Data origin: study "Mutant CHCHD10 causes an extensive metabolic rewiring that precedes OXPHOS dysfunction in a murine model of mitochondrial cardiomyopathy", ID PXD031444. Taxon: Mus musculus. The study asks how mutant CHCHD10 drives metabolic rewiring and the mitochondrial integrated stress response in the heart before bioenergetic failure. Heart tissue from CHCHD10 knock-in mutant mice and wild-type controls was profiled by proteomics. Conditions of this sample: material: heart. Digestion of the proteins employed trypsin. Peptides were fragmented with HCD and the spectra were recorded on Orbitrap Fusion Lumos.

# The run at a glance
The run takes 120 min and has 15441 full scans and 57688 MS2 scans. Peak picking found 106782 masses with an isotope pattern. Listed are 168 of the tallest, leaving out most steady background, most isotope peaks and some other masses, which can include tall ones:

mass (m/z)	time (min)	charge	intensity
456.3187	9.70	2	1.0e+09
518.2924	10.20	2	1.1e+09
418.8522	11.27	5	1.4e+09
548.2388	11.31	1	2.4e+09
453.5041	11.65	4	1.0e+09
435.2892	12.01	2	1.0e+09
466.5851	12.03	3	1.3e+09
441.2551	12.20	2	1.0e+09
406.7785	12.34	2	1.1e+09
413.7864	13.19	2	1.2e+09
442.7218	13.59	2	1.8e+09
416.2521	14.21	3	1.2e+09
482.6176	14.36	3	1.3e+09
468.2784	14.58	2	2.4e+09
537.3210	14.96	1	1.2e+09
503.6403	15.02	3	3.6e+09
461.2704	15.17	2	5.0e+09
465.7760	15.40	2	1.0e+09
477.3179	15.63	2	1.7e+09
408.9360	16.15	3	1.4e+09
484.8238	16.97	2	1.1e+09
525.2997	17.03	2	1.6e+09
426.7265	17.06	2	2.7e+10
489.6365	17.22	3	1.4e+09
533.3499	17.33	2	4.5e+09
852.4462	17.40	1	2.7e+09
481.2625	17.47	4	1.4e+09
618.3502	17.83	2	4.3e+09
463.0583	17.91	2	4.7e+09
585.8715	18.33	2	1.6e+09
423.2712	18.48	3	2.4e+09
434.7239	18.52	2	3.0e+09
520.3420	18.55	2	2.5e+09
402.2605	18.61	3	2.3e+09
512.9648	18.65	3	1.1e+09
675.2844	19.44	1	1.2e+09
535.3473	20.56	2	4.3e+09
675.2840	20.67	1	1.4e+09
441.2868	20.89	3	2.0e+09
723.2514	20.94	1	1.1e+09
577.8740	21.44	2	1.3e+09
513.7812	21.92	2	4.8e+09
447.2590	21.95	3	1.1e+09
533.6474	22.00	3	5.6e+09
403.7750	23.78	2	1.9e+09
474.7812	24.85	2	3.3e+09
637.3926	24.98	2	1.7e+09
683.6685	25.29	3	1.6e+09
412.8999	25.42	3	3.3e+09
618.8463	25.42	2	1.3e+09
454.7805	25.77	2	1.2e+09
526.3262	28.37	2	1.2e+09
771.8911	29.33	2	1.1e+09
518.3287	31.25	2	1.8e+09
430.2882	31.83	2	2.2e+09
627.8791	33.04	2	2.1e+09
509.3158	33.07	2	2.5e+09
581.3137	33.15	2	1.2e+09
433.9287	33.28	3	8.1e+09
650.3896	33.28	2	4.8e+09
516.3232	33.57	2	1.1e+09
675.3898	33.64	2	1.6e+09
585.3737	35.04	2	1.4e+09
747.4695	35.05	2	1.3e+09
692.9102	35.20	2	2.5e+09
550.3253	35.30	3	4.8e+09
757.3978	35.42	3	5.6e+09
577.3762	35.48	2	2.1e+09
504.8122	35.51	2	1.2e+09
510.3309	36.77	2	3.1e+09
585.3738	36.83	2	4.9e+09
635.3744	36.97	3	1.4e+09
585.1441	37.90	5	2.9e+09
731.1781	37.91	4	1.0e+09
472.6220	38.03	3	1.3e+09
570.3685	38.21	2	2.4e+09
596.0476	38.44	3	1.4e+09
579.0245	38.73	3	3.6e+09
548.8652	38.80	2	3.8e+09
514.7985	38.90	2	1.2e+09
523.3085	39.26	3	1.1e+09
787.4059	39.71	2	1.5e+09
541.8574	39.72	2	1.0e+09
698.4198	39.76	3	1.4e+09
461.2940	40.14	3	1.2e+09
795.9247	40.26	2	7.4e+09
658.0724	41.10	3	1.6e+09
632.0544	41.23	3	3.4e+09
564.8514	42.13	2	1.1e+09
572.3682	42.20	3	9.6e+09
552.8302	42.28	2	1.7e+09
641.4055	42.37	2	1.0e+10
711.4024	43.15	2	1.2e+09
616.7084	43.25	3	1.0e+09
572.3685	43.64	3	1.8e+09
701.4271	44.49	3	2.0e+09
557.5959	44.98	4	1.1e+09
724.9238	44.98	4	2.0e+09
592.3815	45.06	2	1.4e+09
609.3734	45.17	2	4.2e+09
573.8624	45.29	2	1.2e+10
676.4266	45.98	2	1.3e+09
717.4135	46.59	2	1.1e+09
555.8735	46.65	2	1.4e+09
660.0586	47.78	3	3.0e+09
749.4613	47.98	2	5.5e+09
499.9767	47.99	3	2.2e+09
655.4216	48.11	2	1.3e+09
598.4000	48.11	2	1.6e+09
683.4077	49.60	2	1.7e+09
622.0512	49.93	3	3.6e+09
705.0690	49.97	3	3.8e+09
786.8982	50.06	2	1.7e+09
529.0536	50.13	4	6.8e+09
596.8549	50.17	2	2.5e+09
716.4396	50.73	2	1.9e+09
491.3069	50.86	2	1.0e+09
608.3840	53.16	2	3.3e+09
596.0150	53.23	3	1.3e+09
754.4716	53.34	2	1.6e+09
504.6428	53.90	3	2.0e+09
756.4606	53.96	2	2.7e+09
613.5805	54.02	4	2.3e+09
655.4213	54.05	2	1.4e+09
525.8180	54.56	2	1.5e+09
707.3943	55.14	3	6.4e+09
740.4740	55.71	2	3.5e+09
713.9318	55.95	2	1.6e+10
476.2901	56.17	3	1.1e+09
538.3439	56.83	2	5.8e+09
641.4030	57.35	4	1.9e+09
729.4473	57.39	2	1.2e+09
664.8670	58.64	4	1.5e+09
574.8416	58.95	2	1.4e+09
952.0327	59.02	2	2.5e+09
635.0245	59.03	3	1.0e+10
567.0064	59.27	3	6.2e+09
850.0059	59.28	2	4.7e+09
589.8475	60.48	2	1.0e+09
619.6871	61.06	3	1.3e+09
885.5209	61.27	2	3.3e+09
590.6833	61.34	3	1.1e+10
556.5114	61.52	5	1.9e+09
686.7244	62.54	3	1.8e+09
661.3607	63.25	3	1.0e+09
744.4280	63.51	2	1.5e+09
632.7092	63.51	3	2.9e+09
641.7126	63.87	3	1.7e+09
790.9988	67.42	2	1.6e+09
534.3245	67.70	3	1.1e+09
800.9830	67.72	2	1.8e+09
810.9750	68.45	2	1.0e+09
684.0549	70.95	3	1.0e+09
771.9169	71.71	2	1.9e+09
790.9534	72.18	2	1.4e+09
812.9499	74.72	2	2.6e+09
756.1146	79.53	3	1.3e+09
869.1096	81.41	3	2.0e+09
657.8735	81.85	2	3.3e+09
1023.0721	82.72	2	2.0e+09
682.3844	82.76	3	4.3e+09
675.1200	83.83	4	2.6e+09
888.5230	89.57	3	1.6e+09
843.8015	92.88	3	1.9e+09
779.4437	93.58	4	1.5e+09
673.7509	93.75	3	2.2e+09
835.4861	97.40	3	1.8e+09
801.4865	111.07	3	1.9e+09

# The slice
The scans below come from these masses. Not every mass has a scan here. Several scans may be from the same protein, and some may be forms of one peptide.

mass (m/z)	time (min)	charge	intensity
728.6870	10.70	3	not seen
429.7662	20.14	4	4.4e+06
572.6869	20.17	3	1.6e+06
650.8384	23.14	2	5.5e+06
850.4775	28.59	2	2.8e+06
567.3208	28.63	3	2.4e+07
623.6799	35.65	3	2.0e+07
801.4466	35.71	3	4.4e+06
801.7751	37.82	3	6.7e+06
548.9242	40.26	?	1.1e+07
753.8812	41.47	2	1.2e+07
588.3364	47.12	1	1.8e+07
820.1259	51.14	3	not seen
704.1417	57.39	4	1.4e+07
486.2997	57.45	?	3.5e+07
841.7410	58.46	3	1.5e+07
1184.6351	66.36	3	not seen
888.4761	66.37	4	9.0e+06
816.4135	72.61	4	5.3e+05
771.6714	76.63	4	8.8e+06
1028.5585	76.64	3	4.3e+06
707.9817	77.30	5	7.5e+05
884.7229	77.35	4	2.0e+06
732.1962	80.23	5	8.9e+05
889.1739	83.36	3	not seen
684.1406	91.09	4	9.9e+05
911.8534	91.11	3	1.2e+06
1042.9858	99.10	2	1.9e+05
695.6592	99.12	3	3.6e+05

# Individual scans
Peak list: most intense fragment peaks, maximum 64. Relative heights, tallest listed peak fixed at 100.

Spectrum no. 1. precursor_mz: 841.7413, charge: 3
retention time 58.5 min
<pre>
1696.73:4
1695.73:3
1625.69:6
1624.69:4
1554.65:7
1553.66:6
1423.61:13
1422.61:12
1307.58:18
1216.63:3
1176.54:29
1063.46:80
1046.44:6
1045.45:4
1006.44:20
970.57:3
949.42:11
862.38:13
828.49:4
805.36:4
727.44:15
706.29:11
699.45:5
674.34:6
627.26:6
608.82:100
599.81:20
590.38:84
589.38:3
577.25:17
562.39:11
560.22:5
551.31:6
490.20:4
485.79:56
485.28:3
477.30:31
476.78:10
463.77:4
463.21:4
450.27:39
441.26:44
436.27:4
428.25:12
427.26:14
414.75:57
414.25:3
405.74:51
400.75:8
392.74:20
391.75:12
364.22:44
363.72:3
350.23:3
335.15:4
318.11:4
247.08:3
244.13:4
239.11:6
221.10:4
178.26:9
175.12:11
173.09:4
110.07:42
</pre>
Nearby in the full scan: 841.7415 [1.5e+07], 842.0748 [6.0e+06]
Top hit: (tmtpro)-TAIHTAAMDMLGGSGVENQC(cam)R (prob. 99%)
Fragment matches: immonium H 110.07, int(TA) 173.09, y1 175.12, int(HT-H2O) 221.10, int(HT) 239.11, int(TAA) 244.13, int(MD) 247.08, int(AMD) 318.11, y2 335.15, b4 2+ 364.22, b5-H2O 2+ 405.74, b5 2+ 414.75, b6-H2O 2+ 441.26, b6 2+ 450.27, y3 463.21, b7-H2O 2+ 476.78, b2 477.30, b7 2+ 485.79, b8 2+ 551.31, y4-NH3 560.22, a3 562.39, y4 577.25, b3 590.38, b9-H2O 2+ 599.81, b9 2+ 608.82, b10 2+ 674.34, a4 699.45, y5 706.29, b4 727.44, y6 805.36, b5 828.49, y7 862.38, y8 949.42, b7 970.57, y9 1006.44, y10-H2O 1045.45, y10-NH3 1046.44, y10 1063.46, y11 1176.54, b9 1216.63, y12 1307.58, y13 1422.61, y13 isotope 1423.61, y14 1553.66, y14 isotope 1554.65, y15 1624.69, y15 isotope 1625.69, y16 1695.73, y16 isotope 1696.73

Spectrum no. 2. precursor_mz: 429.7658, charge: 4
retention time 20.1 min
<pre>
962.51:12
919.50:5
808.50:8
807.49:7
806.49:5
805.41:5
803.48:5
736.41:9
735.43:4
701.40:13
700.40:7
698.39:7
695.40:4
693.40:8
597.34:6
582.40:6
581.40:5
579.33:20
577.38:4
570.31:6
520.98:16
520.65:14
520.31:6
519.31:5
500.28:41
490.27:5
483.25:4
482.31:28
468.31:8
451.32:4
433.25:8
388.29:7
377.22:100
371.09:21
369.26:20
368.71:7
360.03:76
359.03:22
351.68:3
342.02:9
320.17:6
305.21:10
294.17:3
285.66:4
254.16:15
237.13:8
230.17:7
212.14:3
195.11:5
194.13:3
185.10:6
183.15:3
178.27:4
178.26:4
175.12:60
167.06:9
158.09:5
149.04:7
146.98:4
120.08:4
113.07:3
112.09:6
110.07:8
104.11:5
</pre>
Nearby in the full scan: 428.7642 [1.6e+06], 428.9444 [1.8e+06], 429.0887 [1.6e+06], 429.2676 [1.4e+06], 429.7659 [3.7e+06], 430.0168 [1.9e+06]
Top hit: (tmtpro)-K(tmtpro)PEPRPLDR (prob. 99%)
Fragment matches: immonium R-NH3 112.09, y1-NH3 158.09, y1 175.12, cleaved tag 305.21, y6-NH3 2+ 368.71, b1 2+ 369.26, y6 2+ 377.22, b3 2+ 482.31, y4-NH3 483.25, y8 2+ 490.27, y4 500.28, int(PRPLD) 579.33, y6-H2O 735.43, y6-NH3 736.41, y8-NH3 962.51

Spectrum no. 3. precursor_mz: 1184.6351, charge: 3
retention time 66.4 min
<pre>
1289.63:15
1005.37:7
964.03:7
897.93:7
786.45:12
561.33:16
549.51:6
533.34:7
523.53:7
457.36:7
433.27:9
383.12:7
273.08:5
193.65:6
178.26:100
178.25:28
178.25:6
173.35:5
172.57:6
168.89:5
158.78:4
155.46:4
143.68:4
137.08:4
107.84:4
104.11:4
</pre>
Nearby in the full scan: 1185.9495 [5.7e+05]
Top hit: (tmtpro)-QQPQPFVQSM(ox)LPQK(tmtpro)PHFGAVEETFR as its M+1 isotope (prob. 50%); or other (prob. 50%)
Fragment matches: b1 433.27, a2 533.34, b2 561.33, b4 786.45, y11 1289.63

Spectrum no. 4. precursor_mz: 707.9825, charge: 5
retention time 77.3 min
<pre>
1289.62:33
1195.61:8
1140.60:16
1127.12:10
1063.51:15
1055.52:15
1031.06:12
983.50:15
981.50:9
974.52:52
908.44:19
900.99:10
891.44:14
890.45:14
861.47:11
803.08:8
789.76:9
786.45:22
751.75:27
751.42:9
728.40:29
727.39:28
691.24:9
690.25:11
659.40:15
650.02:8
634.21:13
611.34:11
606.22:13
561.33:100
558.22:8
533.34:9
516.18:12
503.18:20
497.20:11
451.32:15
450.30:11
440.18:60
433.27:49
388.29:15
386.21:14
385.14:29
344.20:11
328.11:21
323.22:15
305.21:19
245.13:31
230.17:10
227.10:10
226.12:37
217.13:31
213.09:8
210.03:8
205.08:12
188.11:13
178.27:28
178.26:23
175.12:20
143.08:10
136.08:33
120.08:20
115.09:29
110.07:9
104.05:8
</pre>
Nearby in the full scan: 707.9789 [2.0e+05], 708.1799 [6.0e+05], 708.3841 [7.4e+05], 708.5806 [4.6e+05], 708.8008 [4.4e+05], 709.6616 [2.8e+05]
Top hit: (tmtpro)-QQPQPFVQSMLPQ(deam)K(tmtpro)PHFGAVEETFR (prob. 75%); or (tmtpro)-QQPQPFVQSMLPQK(tmtpro)PHFGAVEETFR as its M+1 isotope (prob. 10%); or other (prob. 15%)
Fragment matches (first sequence): immonium M 104.05, immonium H 110.07, immonium F 120.08, y1 175.12, cleaved tag 305.21, int(PFV) 344.20, b1 433.27, a2 533.34, b2 561.33, y14 3+ 650.02, int(PQ(deam)K(tmtpro)) 659.40, b4 786.45, y18 3+ 803.08, y12 2+ 861.47, y8 908.44, y14 2+ 974.52, y15 2+ 1031.06, y9 1055.52, y18-NH3 2+ 1195.61, y11 1289.62

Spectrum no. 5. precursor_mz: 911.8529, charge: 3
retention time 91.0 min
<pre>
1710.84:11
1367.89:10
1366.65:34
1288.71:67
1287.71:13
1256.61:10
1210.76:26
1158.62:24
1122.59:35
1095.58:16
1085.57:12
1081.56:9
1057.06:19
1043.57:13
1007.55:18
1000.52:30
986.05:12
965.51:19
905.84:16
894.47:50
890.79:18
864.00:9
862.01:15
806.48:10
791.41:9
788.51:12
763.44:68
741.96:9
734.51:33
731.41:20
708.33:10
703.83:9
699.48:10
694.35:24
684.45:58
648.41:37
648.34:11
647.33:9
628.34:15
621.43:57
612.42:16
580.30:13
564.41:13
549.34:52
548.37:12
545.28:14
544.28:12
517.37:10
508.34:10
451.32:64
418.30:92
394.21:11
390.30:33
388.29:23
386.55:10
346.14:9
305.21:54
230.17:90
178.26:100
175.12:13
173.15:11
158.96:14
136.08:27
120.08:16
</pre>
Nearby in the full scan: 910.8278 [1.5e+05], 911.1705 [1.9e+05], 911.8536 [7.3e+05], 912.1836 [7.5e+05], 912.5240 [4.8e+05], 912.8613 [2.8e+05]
Top hit: (tmtpro)-IMVDMLDEDGSGK(tmtpro)LGLK(tmtpro) (prob. 99%)
Fragment matches: cleaved tag 305.21, int(MVD) 346.14, a1 390.30, b1 418.30, y1 451.32, b2 549.34, y2 564.41, y6 2+ 612.42, y3 621.43, b3 648.41, y8 2+ 684.45, y4 734.51, y9 2+ 741.96, b4 763.44, y10 2+ 806.48, y11 2+ 864.00, b5 894.47, prec-H2O 3+ 905.84, y13 2+ 986.05, b13 2+ 1000.52, b6 1007.55, y14 2+ 1043.57, b14 2+ 1057.06, b15 2+ 1085.57, b7 1122.59, y16 2+ 1158.62, b9 1366.65, y8 1367.89

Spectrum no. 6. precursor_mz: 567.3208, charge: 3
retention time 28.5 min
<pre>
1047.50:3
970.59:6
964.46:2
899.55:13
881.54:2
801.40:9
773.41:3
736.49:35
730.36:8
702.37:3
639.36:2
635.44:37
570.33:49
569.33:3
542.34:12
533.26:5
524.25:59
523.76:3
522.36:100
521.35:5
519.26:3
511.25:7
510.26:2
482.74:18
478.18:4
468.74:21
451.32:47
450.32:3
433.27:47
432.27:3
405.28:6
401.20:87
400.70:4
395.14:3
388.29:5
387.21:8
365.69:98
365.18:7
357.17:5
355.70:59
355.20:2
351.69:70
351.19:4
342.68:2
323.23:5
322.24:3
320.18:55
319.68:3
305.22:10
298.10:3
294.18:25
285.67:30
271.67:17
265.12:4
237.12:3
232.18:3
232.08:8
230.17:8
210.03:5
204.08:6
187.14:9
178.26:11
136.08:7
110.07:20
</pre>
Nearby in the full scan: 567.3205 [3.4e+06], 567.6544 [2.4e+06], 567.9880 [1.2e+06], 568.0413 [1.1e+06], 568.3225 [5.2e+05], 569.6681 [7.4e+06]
Top hit: (tmtpro)-QHC(cam)AYTIAK(tmtpro) (prob. 99%)
Fragment matches: immonium H 110.07, immonium Y 136.08, int(C(cam)A-CO) 204.08, int(C(cam)A) 232.08, int(YT-CO) 237.12, int(YT) 265.12, b2 2+ 285.67, int(HC(cam)) 298.10, cleaved tag 305.22, b3-NH3 2+ 357.17, b3 2+ 365.69, int(C(cam)AY) 395.14, b4 2+ 401.20, a1 405.28, b1 433.27, y1 451.32, b5 2+ 482.74, y2 522.36, b6-H2O 2+ 524.25, b6 2+ 533.26, a2 542.34, b2 570.33, y3 635.44, a3 702.37, b3 730.36, y4 736.49, a4 773.41, b4 801.40, y5-H2O 881.54, y5 899.55, b5 964.46, y6 970.59, b6-H2O 1047.50

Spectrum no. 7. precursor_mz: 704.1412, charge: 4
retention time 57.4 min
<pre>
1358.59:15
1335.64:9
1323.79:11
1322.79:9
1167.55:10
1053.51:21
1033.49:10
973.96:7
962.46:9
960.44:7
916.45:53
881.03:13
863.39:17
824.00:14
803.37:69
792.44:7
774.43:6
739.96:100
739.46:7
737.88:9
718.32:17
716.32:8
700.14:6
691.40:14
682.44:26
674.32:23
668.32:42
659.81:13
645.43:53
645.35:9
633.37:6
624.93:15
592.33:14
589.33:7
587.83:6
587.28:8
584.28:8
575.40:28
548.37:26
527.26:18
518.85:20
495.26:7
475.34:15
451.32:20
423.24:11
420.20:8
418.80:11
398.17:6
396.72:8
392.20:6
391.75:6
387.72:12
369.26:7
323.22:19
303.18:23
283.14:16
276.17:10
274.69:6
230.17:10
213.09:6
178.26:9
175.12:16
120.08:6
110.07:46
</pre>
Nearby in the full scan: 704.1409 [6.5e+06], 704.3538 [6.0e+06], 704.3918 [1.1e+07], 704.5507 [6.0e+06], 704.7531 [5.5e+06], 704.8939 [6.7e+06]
Top hit: (tmtpro)-K(tmtpro)VLSLVDDPANHIENQEQR (prob. 99%)
Fragment matches: immonium H 110.07, y1 175.12, int(DP) 213.09, int(PAN) 283.14, y2 303.18, b1 2+ 369.26, int(DPAN) 398.17, b2 2+ 418.80, int(PANH) 420.20, b3 2+ 475.34, b4 2+ 518.85, y8 2+ 527.26, b5 2+ 575.40, y9 2+ 584.28, b6 2+ 624.93, b12 3+ 633.37, y11-NH3 2+ 659.81, y11 2+ 668.32, y5 674.32, b7 2+ 682.44, b8 2+ 739.96, y6 803.37, b10 2+ 824.00, b11 2+ 881.03, y7 916.45, y8 1053.51, y9 1167.55, y11 1335.64

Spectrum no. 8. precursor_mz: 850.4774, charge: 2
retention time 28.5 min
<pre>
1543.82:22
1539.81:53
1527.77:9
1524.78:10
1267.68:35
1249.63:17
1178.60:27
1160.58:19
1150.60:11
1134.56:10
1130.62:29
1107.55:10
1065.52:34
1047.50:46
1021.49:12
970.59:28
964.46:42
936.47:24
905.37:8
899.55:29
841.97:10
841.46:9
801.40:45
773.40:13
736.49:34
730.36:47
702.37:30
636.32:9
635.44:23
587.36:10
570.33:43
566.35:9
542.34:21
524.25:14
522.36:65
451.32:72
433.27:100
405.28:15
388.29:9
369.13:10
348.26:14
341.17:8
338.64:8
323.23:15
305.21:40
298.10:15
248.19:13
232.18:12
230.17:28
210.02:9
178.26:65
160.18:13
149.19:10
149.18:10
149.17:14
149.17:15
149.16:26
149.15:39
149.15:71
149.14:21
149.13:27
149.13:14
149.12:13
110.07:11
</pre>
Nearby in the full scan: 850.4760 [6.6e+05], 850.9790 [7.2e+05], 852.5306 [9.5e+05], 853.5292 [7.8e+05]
Same neutral mass as scan 6, in a different charge state and at about the same time. The peaks in common include scan 6's b4, b5, y1, y2, y3, y4, y5 and y6.
Top hit: (tmtpro)-QHC(cam)AYTIAK(tmtpro) (prob. 99%)
Fragment matches: immonium H 110.07, int(HC(cam)) 298.10, cleaved tag 305.21, int(HC(cam)A) 369.13, a1 405.28, b1 433.27, y1 451.32, y2 522.36, b6-H2O 2+ 524.25, a2 542.34, b2 570.33, y3 635.44, a3 702.37, b3 730.36, y4 736.49, a4 773.40, b4 801.40, prec-NH3 2+ 841.97, y5 899.55, a5 936.47, b5 964.46, y6 970.59, b6-H2O 1047.50, b6 1065.52, y7 1130.62, a7 1150.60, b7-H2O 1160.58, b7 1178.60, b8 1249.63, y8 1267.68

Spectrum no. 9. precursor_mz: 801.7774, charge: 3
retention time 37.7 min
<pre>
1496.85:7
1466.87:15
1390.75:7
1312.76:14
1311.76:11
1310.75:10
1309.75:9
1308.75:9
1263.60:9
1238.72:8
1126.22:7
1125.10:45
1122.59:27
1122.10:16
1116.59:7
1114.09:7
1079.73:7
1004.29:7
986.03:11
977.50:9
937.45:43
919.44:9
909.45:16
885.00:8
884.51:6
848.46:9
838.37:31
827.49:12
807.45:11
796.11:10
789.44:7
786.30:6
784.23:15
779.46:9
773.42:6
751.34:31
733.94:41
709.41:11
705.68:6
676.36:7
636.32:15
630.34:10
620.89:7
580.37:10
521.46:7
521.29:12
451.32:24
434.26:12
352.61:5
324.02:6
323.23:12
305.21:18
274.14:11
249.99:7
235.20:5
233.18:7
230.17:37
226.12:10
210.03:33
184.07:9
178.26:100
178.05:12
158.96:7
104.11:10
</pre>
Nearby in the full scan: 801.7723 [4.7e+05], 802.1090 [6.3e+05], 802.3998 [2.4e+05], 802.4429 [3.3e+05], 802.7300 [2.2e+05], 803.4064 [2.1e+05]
Top hit: (tmtpro)-ESN(deam)DSVPEVK(tmtpro)EEK(tmtpro) (prob. 99%)
Fragment matches: cleaved tag 305.21, b1 434.26, y1 451.32, b2 521.29, y2 580.37, y5 2+ 620.89, b3 636.32, y3 709.41, y7 2+ 733.94, b4 751.34, prec-NH3 3+ 796.11, b5 838.37, y10 2+ 884.51, y10 2+ isotope 885.00, a6 909.45, b6-H2O 919.44, b6 937.45, y7 1466.87

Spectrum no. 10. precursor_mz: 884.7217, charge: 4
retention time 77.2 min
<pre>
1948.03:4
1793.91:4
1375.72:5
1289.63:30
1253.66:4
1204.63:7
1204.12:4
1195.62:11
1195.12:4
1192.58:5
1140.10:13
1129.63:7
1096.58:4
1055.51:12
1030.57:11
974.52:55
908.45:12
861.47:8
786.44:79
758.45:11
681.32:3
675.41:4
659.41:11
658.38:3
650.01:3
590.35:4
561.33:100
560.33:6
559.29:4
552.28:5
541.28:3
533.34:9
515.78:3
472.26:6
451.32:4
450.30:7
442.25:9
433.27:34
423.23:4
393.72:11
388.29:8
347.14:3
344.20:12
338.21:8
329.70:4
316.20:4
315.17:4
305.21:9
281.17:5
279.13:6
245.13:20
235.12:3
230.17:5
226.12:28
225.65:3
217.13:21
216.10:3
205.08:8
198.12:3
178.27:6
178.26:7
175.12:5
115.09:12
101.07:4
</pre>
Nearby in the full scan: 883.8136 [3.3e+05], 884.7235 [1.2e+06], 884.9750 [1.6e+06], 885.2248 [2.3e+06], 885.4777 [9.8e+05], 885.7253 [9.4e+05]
Top hit: (tmtpro)-QQPQPFVQSMLPQ(deam)K(tmtpro)PHFGAVEETFR (prob. 98%)
Fragment matches: immonium Q 101.07, y1 175.12, int(QP-CO) 198.12, int(QS) 216.10, int(PF-CO) 217.13, int(QP) 226.12, int(PH) 235.12, int(PF) 245.13, cleaved tag 305.21, int(VQS) 315.17, int(PFV) 344.20, int(QSM) 347.14, y3 423.23, b1 433.27, int(QPFV) 472.26, a2 533.34, y4 552.28, int(PFVQS) 559.29, b2 561.33, y14 3+ 650.01, b3 658.38, int(PQ(deam)K(tmtpro)) 659.41, y5 681.32, a4 758.45, b4 786.44, y12 2+ 861.47, y8 908.45, y14 2+ 974.52, b6 1030.57, y9 1055.51, y16 2+ 1096.58, b7 1129.63, y17 2+ 1140.10, y10 1192.58, y18-H2O 2+ 1195.12, y18-NH3 2+ 1195.62, y18 2+ 1204.12, y18 2+ isotope 1204.63, y19 2+ 1253.66, y11 1289.63, y21 2+ 1375.72, y14 1948.03

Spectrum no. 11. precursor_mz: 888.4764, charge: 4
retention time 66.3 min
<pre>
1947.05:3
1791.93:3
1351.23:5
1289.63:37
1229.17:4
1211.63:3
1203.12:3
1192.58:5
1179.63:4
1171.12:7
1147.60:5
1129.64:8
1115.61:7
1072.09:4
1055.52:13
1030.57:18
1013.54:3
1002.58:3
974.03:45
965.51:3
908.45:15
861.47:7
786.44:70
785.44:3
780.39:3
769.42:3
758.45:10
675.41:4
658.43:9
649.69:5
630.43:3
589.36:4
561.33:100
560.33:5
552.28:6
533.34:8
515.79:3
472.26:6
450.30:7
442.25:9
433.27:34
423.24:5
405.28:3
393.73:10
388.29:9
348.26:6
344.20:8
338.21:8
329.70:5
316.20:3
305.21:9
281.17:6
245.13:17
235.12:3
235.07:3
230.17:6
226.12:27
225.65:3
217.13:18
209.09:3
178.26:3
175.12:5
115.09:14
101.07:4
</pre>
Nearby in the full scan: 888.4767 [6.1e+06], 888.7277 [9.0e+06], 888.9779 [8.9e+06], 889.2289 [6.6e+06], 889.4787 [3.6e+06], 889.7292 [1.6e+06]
Compared with scan 10, the neutral mass is about 15.02 Da heavier. The peaks in common include scan 10's y1, y3, y4, y8, y9, y10, y11 and y12 2+. Moved by the same mass, divided by the ion's charge: scan 10's y17 2+ to 1147.60, y18 2+ to 1211.63.
Top hit: (tmtpro)-QQPQPFVQSM(ox)LPQK(tmtpro)PHFGAVEETFR (prob. 99%)
Fragment matches: immonium Q 101.07, y1 175.12, int(PF-CO) 217.13, int(QP) 226.12, int(SM(ox)) 235.07, int(PH) 235.12, int(PF) 245.13, cleaved tag 305.21, int(PFV) 344.20, a1 405.28, y3 423.24, b1 433.27, int(QPFV) 472.26, a2 533.34, y4 552.28, b2 561.33, y14 3+ 649.69, int(PQK(tmtpro)) 658.43, a4 758.45, b4-NH3 769.42, y6 780.39, b4 786.44, y12 2+ 861.47, y8 908.45, y14-NH3 2+ 965.51, y14 2+ 974.03, a6 1002.58, b6-NH3 1013.54, b6 1030.57, y9 1055.52, y17-CH4SO 2+ 1115.61, b7 1129.64, y17 2+ 1147.60, y18-CH4SO 2+ 1179.63, y10 1192.58, y18-NH3 2+ 1203.12, y18 2+ 1211.63, y11 1289.63, y14 1947.05

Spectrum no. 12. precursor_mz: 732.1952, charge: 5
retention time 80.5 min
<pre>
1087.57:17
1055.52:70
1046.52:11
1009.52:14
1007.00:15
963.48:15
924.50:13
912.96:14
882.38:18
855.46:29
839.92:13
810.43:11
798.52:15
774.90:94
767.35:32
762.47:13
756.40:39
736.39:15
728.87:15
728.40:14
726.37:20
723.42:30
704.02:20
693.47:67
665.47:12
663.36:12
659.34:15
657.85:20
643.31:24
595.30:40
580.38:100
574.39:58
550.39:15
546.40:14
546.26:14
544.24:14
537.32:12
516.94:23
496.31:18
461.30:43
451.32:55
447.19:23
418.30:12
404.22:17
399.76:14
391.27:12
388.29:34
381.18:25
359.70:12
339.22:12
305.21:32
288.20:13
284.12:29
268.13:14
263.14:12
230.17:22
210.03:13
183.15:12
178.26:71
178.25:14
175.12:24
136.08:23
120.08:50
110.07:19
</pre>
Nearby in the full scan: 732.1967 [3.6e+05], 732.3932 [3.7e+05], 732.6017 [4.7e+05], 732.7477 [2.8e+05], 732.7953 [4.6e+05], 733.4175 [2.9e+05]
Top hit: FK(tmtpro)LPPGEYVLVPSTFEPHK(tmtpro)DGDFC(cam)IR (prob. 99%)
Fragment matches: immonium H 110.07, immonium F 120.08, immonium Y 136.08, y1 175.12, int(YV) 263.14, int(PGE) 284.12, y2 288.20, cleaved tag 305.21, int(PPGE) 381.18, int(PGEY) 447.19, y10 3+ 516.94, b7 2+ 537.32, int(PPGEY) 544.24, int(PGEYV) 546.26, int(K(tmtpro)L) 546.40, b2 580.38, y4 595.30, int(PPGEYV) 643.31, y8 2+ 657.85, int(PGEYVL) 659.34, a3 665.47, b3 693.47, y15 3+ 704.02, y9 2+ 726.37, y6 767.35, y10 2+ 774.90, y7 882.38, y12 2+ 912.96, y13 2+ 963.48, y14 2+ 1007.00, y15-H2O 2+ 1046.52, y15 2+ 1055.52

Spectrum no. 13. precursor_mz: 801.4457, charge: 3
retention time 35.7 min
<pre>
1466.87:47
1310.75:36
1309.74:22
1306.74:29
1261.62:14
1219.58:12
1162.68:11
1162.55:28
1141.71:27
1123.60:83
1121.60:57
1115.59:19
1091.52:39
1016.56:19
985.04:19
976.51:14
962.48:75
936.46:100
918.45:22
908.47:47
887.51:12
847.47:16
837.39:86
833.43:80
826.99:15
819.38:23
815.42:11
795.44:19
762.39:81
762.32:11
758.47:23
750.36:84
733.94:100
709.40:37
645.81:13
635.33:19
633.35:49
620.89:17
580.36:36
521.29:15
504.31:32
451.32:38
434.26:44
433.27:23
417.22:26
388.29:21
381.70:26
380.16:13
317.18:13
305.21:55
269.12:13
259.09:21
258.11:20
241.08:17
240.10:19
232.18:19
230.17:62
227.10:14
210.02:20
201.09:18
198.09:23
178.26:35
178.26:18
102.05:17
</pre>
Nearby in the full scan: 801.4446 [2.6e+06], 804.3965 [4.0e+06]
Against scan 9, this peptide measures about 1.00 Da lighter. The peaks in common include that scan's b1, b2, y1, y2, y3, y5 2+, y7 and y7 2+. Shifted by that mass: that scan's b3 to 635.33, b4 to 750.36, b5 to 837.39, b6 to 936.46.
Top hit: (tmtpro)-ESNDSVPEVK(tmtpro)EEK(tmtpro) (prob. 99%)
Fragment matches: immonium E 102.05, cleaved tag 305.21, b1 434.26, y1 451.32, b2 521.29, y2 580.36, y5 2+ 620.89, b3 635.33, y3 709.40, y7 2+ 733.94, b4 750.36, int(PEVK(tmtpro)) 758.47, prec-H2O 3+ 795.44, b5-H2O 819.38, y9 2+ 826.99, b5 837.39, b10 2+ 847.47, int(PEVK(tmtpro)E) 887.51, a6 908.47, b6-H2O 918.45, b6 936.46, b12 2+ 976.51, y12 2+ 985.04, int(PEVK(tmtpro)EE) 1016.56, y4 1141.71, b8 1162.55, b9 1261.62, y7 1466.87

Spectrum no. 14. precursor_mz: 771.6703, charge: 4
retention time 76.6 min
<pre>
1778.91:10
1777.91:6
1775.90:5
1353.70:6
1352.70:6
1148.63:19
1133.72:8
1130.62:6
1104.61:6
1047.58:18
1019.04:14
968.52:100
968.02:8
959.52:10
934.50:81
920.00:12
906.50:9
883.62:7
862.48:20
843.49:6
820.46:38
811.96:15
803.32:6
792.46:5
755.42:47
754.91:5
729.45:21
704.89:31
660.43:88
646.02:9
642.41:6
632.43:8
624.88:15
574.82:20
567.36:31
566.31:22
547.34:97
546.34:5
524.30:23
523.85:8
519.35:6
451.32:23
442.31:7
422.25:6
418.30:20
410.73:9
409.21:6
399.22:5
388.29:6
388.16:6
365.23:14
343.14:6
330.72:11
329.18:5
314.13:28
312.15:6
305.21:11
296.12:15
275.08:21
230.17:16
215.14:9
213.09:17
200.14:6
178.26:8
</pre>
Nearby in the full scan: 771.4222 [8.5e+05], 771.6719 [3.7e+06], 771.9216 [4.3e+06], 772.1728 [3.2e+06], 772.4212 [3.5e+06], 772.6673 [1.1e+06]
Top hit: (tmtpro)-LEIC(cam)NLTPDTLTC(cam)DSYK(tmtpro)K(tmtpro) (prob. 99%)
Fragment matches: int(PD) 213.09, int(LT) 215.14, int(C(cam)N) 275.08, int(TPD-H2O) 296.12, cleaved tag 305.21, int(TPD) 314.13, int(NLT) 329.18, int(IC(cam)N) 388.16, b1 418.30, y2 2+ 442.31, y1 451.32, a2 519.35, y3 2+ 523.85, b2 547.34, y4 2+ 567.36, y5 2+ 624.88, a3 632.43, b3-H2O 642.41, y11 3+ 646.02, b3 660.43, y6 2+ 704.89, y7 2+ 755.42, a4 792.46, y8 2+ 811.96, b4 820.46, y9 2+ 862.48, y2 883.62, a5 906.50, y10 2+ 920.00, b5 934.50, y11-H2O 2+ 959.52, y11 2+ 968.52, y12 2+ 1019.04, b6 1047.58, b7-H2O 1130.62, y4 1133.72, b7 1148.63

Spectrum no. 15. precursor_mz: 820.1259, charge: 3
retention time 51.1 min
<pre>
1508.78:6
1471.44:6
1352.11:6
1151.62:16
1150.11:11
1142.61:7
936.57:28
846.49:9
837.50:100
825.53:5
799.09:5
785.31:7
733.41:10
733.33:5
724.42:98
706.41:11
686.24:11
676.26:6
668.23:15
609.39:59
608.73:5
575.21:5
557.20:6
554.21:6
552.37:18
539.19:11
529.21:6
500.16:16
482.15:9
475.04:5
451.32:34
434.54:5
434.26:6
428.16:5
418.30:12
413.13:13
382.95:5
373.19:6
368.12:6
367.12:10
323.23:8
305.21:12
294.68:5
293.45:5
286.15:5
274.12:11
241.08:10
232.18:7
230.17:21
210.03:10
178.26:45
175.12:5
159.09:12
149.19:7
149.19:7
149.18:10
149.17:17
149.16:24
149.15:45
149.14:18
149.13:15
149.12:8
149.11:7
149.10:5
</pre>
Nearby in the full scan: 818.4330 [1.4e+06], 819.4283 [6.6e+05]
Top hit: none found

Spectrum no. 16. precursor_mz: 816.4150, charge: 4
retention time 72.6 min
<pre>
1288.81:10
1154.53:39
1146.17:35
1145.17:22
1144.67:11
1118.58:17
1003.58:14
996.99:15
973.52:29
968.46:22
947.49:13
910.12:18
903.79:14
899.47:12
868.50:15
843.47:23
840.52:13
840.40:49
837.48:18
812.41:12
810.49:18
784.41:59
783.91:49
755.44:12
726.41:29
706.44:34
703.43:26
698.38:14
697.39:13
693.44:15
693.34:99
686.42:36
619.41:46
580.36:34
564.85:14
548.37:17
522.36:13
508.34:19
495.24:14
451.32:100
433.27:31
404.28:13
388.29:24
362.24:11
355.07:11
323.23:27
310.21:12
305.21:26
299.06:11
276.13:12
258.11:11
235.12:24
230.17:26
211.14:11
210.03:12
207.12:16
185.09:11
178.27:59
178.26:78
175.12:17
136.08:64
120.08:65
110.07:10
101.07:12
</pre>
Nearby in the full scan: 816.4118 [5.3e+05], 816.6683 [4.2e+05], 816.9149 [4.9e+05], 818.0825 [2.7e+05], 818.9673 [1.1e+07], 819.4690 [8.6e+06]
Top hit: (tmtpro)-DDTGFQEGYPYPHPHTLYFLEK(tmtpro) (prob. 99%)
Fragment matches: immonium Q 101.07, immonium H 110.07, immonium F 120.08, immonium Y 136.08, cleaved tag 305.21, y1 451.32, int(PYPH) 495.24, y2 580.36, b4 693.34, y3 693.44, y9 2+ 726.41, a5 812.41, b5 840.40, y4 840.52, y11 2+ 843.47, y20 3+ 910.12, b6 968.46, y13 2+ 973.52, y5 1003.58, b8 1154.53

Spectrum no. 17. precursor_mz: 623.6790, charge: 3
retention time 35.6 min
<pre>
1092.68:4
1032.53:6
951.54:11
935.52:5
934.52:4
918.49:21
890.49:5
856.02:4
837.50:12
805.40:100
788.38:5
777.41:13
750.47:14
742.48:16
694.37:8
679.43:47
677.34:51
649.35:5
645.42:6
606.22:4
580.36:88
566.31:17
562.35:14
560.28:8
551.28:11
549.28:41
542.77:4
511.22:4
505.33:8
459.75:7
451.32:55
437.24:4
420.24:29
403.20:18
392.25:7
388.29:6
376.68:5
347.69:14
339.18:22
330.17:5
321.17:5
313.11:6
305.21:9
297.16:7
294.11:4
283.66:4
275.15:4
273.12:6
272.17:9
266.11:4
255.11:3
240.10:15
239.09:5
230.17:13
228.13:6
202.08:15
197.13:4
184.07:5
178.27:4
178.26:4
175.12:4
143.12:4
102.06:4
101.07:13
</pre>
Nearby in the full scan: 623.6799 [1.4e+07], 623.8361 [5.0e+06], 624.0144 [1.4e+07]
Top hit: (tmtpro)-DEQQINSAVEK(tmtpro) (prob. 99%)
Fragment matches: immonium Q 101.07, immonium E 102.06, int(NS-H2O) 184.07, int(NS) 202.08, int(IN) 228.13, int(NSA-H2O) 255.11, int(NSA) 273.12, cleaved tag 305.21, a1 392.25, b1 420.24, y1 451.32, b2 549.28, y2-H2O 562.35, y2 580.36, a3 649.35, b3 677.34, y3 679.43, y4 750.47, a4 777.41, b4-NH3 788.38, b4 805.40, y5 837.50, a5 890.49, b5 918.49, y6-NH3 934.52, y6-NH3 isotope 935.52, y6 951.54, b6 1032.53

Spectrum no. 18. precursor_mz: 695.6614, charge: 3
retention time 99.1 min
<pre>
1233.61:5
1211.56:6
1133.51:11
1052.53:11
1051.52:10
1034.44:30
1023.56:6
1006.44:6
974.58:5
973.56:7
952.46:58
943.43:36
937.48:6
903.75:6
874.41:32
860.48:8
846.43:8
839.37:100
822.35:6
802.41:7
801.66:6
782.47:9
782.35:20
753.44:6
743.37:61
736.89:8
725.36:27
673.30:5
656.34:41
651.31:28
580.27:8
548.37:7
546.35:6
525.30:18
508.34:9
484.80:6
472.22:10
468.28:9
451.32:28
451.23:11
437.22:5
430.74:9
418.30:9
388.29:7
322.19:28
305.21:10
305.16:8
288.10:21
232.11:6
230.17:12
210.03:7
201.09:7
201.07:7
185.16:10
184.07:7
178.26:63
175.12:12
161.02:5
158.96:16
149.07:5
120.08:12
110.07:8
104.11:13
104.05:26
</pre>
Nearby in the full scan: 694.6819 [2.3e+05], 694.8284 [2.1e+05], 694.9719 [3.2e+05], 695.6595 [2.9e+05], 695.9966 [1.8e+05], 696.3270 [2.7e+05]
Top hit: (tmtpro)-YGMSMC(cam)VLGMAEEFR (prob. 99%)
Fragment matches: immonium M 104.05, immonium F 120.08, y1 175.12, int(AE) 201.09, y2-NH3 305.16, cleaved tag 305.21, y2 322.19, y3 451.23, b1 468.28, b2 525.30, y4 580.27, y5 651.31, b3 656.34, b4-H2O 725.36, b4 743.37, y6 782.35, y7-NH3 822.35, y7 839.37, b5 874.41, y8 952.46, a6 1006.44, b6 1034.44, y9 1051.52, b7 1133.51, y10 1211.56

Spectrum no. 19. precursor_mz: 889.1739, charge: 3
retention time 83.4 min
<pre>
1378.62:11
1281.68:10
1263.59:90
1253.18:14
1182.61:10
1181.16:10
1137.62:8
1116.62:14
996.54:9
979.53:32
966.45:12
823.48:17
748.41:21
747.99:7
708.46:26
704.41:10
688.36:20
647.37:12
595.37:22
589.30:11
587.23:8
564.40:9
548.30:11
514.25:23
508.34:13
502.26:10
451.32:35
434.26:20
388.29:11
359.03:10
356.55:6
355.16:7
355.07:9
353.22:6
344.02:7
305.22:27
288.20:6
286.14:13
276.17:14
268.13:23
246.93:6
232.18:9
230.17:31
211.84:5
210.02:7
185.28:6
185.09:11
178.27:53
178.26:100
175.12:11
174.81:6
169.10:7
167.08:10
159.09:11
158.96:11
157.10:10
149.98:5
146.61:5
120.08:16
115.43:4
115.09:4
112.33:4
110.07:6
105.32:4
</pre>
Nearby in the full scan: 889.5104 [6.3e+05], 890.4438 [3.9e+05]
Top hit: (tmtpro)-EGGVTFTWVEK(tmtpro)DISGK(tmtpro) (prob. 99%)
Fragment matches: immonium F 120.08, immonium W 159.09, cleaved tag 305.22, b1 434.26, y1 451.32, y2 508.34, b3 548.30, y3 595.37, b4 647.37, y4 708.46, b5 748.41, y5 823.48, b12 2+ 979.53, b7 996.54, y15 2+ 1116.62, b8 1182.61, b9 1281.68

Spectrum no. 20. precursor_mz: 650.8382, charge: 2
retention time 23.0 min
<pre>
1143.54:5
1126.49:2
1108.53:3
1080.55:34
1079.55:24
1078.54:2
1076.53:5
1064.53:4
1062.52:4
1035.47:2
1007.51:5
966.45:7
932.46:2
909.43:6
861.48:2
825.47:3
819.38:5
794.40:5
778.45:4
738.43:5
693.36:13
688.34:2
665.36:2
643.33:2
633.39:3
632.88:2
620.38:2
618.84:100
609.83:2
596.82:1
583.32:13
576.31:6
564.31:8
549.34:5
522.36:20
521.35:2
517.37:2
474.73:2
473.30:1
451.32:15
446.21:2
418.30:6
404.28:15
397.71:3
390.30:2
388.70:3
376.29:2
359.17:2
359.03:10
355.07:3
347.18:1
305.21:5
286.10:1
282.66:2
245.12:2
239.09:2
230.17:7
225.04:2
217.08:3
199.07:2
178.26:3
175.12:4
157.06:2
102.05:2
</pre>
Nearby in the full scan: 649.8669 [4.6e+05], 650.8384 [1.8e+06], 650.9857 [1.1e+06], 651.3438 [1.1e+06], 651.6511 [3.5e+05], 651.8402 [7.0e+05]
Top hit: (tmtpro)-LMTQM(ox)NSR (prob. 90%)
Fragment matches: y1 175.12, y2-NH3 245.12, cleaved tag 305.21, y3-NH3 359.17, a1 390.30, b1 418.30, a2 521.35, b2 549.34, prec-CH4SO 2+ 618.84, y6-CH4SO 688.34, b4 778.45, y7-CH4SO 819.38, b5-CH4SO 861.48, b7-H2O 1108.53
Likely interfering peptide: (tmtpro)-VC(cam)ETDGC(cam)SSEAK(tmtpro), charge 3, m/z 650.99; its peaks: y1 451.32, y2 522.36, b2 564.31, b3 693.36, y4 738.43, b4 794.40, y5 825.47, b5 909.43, b6 966.45

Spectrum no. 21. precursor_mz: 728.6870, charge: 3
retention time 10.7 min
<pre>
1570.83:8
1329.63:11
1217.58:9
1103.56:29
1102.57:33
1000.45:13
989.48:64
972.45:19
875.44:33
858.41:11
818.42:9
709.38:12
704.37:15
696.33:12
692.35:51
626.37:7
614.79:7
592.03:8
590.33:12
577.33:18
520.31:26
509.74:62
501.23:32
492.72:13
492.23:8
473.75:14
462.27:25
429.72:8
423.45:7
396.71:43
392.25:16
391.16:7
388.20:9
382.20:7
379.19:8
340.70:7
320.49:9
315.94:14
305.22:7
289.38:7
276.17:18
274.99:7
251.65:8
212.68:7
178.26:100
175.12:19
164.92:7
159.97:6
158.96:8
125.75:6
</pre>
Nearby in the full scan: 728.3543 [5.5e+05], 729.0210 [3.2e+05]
Top hit: (tmtpro)-SQGDM(ox)QDLNGNNQSVTR (prob. 90%)
Fragment matches: y1 175.12, y2 276.17, cleaved tag 305.22, b1 392.25, y4 462.27, b2 520.31, b3 577.33, y5 590.33, b4 692.35, y6 704.37, y7 818.42, y8-NH3 858.41, y8 875.44, y9-NH3 972.45, y9 989.48, y10 1102.57, y11 1217.58

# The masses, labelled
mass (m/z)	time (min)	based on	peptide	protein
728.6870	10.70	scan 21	(tmtpro)-SQGDM(ox)QDLNGNNQSVTR	Stat3
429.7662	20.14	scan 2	(tmtpro)-K(tmtpro)PEPRPLDR	Mrpl37
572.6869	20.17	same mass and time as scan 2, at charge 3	(tmtpro)-K(tmtpro)PEPRPLDR	Mrpl37
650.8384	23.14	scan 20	(tmtpro)-LMTQM(ox)NSR	Hsdl2
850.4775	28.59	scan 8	(tmtpro)-QHC(cam)AYTIAK(tmtpro)	Hsdl2
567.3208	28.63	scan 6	(tmtpro)-QHC(cam)AYTIAK(tmtpro)	Hsdl2
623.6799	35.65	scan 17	(tmtpro)-DEQQINSAVEK(tmtpro)	Hsdl2
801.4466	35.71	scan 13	(tmtpro)-ESNDSVPEVK(tmtpro)EEK(tmtpro)	Hsdl2
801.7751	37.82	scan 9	(tmtpro)-ESN(deam)DSVPEVK(tmtpro)EEK(tmtpro)	Hsdl2
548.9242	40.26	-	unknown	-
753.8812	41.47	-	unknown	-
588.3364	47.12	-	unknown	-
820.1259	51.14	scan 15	unknown	-
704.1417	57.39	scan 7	(tmtpro)-K(tmtpro)VLSLVDDPANHIENQEQR	Mrpl37
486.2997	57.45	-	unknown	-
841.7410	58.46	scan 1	(tmtpro)-TAIHTAAMDMLGGSGVENQC(cam)R	Hsdl2
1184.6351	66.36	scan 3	(tmtpro)-QQPQPFVQSM(ox)LPQK(tmtpro)PHFGAVEETFR as its M+1 isotope (only a guess)	Hsdl2, if the peptide is right
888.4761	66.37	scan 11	(tmtpro)-QQPQPFVQSM(ox)LPQK(tmtpro)PHFGAVEETFR	Hsdl2
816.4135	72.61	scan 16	(tmtpro)-DDTGFQEGYPYPHPHTLYFLEK(tmtpro)	Mrpl37
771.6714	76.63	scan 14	(tmtpro)-LEIC(cam)NLTPDTLTC(cam)DSYK(tmtpro)K(tmtpro)	Capn2
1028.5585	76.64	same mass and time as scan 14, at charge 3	(tmtpro)-LEIC(cam)NLTPDTLTC(cam)DSYK(tmtpro)K(tmtpro)	Capn2
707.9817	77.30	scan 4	(tmtpro)-QQPQPFVQSMLPQ(deam)K(tmtpro)PHFGAVEETFR (uncertain)	Hsdl2
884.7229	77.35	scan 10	(tmtpro)-QQPQPFVQSMLPQ(deam)K(tmtpro)PHFGAVEETFR	Hsdl2
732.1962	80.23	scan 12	FK(tmtpro)LPPGEYVLVPSTFEPHK(tmtpro)DGDFC(cam)IR	Capn2
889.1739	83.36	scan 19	(tmtpro)-EGGVTFTWVEK(tmtpro)DISGK(tmtpro)	Stat3
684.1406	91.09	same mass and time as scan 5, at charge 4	(tmtpro)-IMVDMLDEDGSGK(tmtpro)LGLK(tmtpro)	Capn2
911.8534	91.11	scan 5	(tmtpro)-IMVDMLDEDGSGK(tmtpro)LGLK(tmtpro)	Capn2
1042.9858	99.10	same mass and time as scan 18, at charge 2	(tmtpro)-YGMSMC(cam)VLGMAEEFR	Hsdl2
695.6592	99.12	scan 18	(tmtpro)-YGMSMC(cam)VLGMAEEFR	Hsdl2

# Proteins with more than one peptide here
- Scans 1, 4, 6, 8, 9, 10, 11, 13, 17, 18 and 20: 7 peptides of Hydroxysteroid dehydrogenase-like protein 2 (Hsdl2, Q2TPA8). These scans cover residues 77-87, 164-187, 199-219, 286-298, 363-387 and 482-489 of its 490 residues. Scan 3 may belong here too.
- Scans 2, 7 and 16: 3 peptides of Large ribosomal subunit protein mL37 (Mrpl37, Q921S7). These scans cover residues 40-48, 135-153 and 275-296 of its 423 residues.
- Scans 5, 12 and 14: 3 peptides of Calpain-2 catalytic subunit (Capn2, O08529). These scans cover residues 338-355, 475-500 and 579-595 of its 700 residues.
- Scans 19 and 21: 2 peptides of Signal transducer and activator of transcription 3 (Stat3, P42227). These scans cover residues 181-197 and 616-631 of its 770 residues.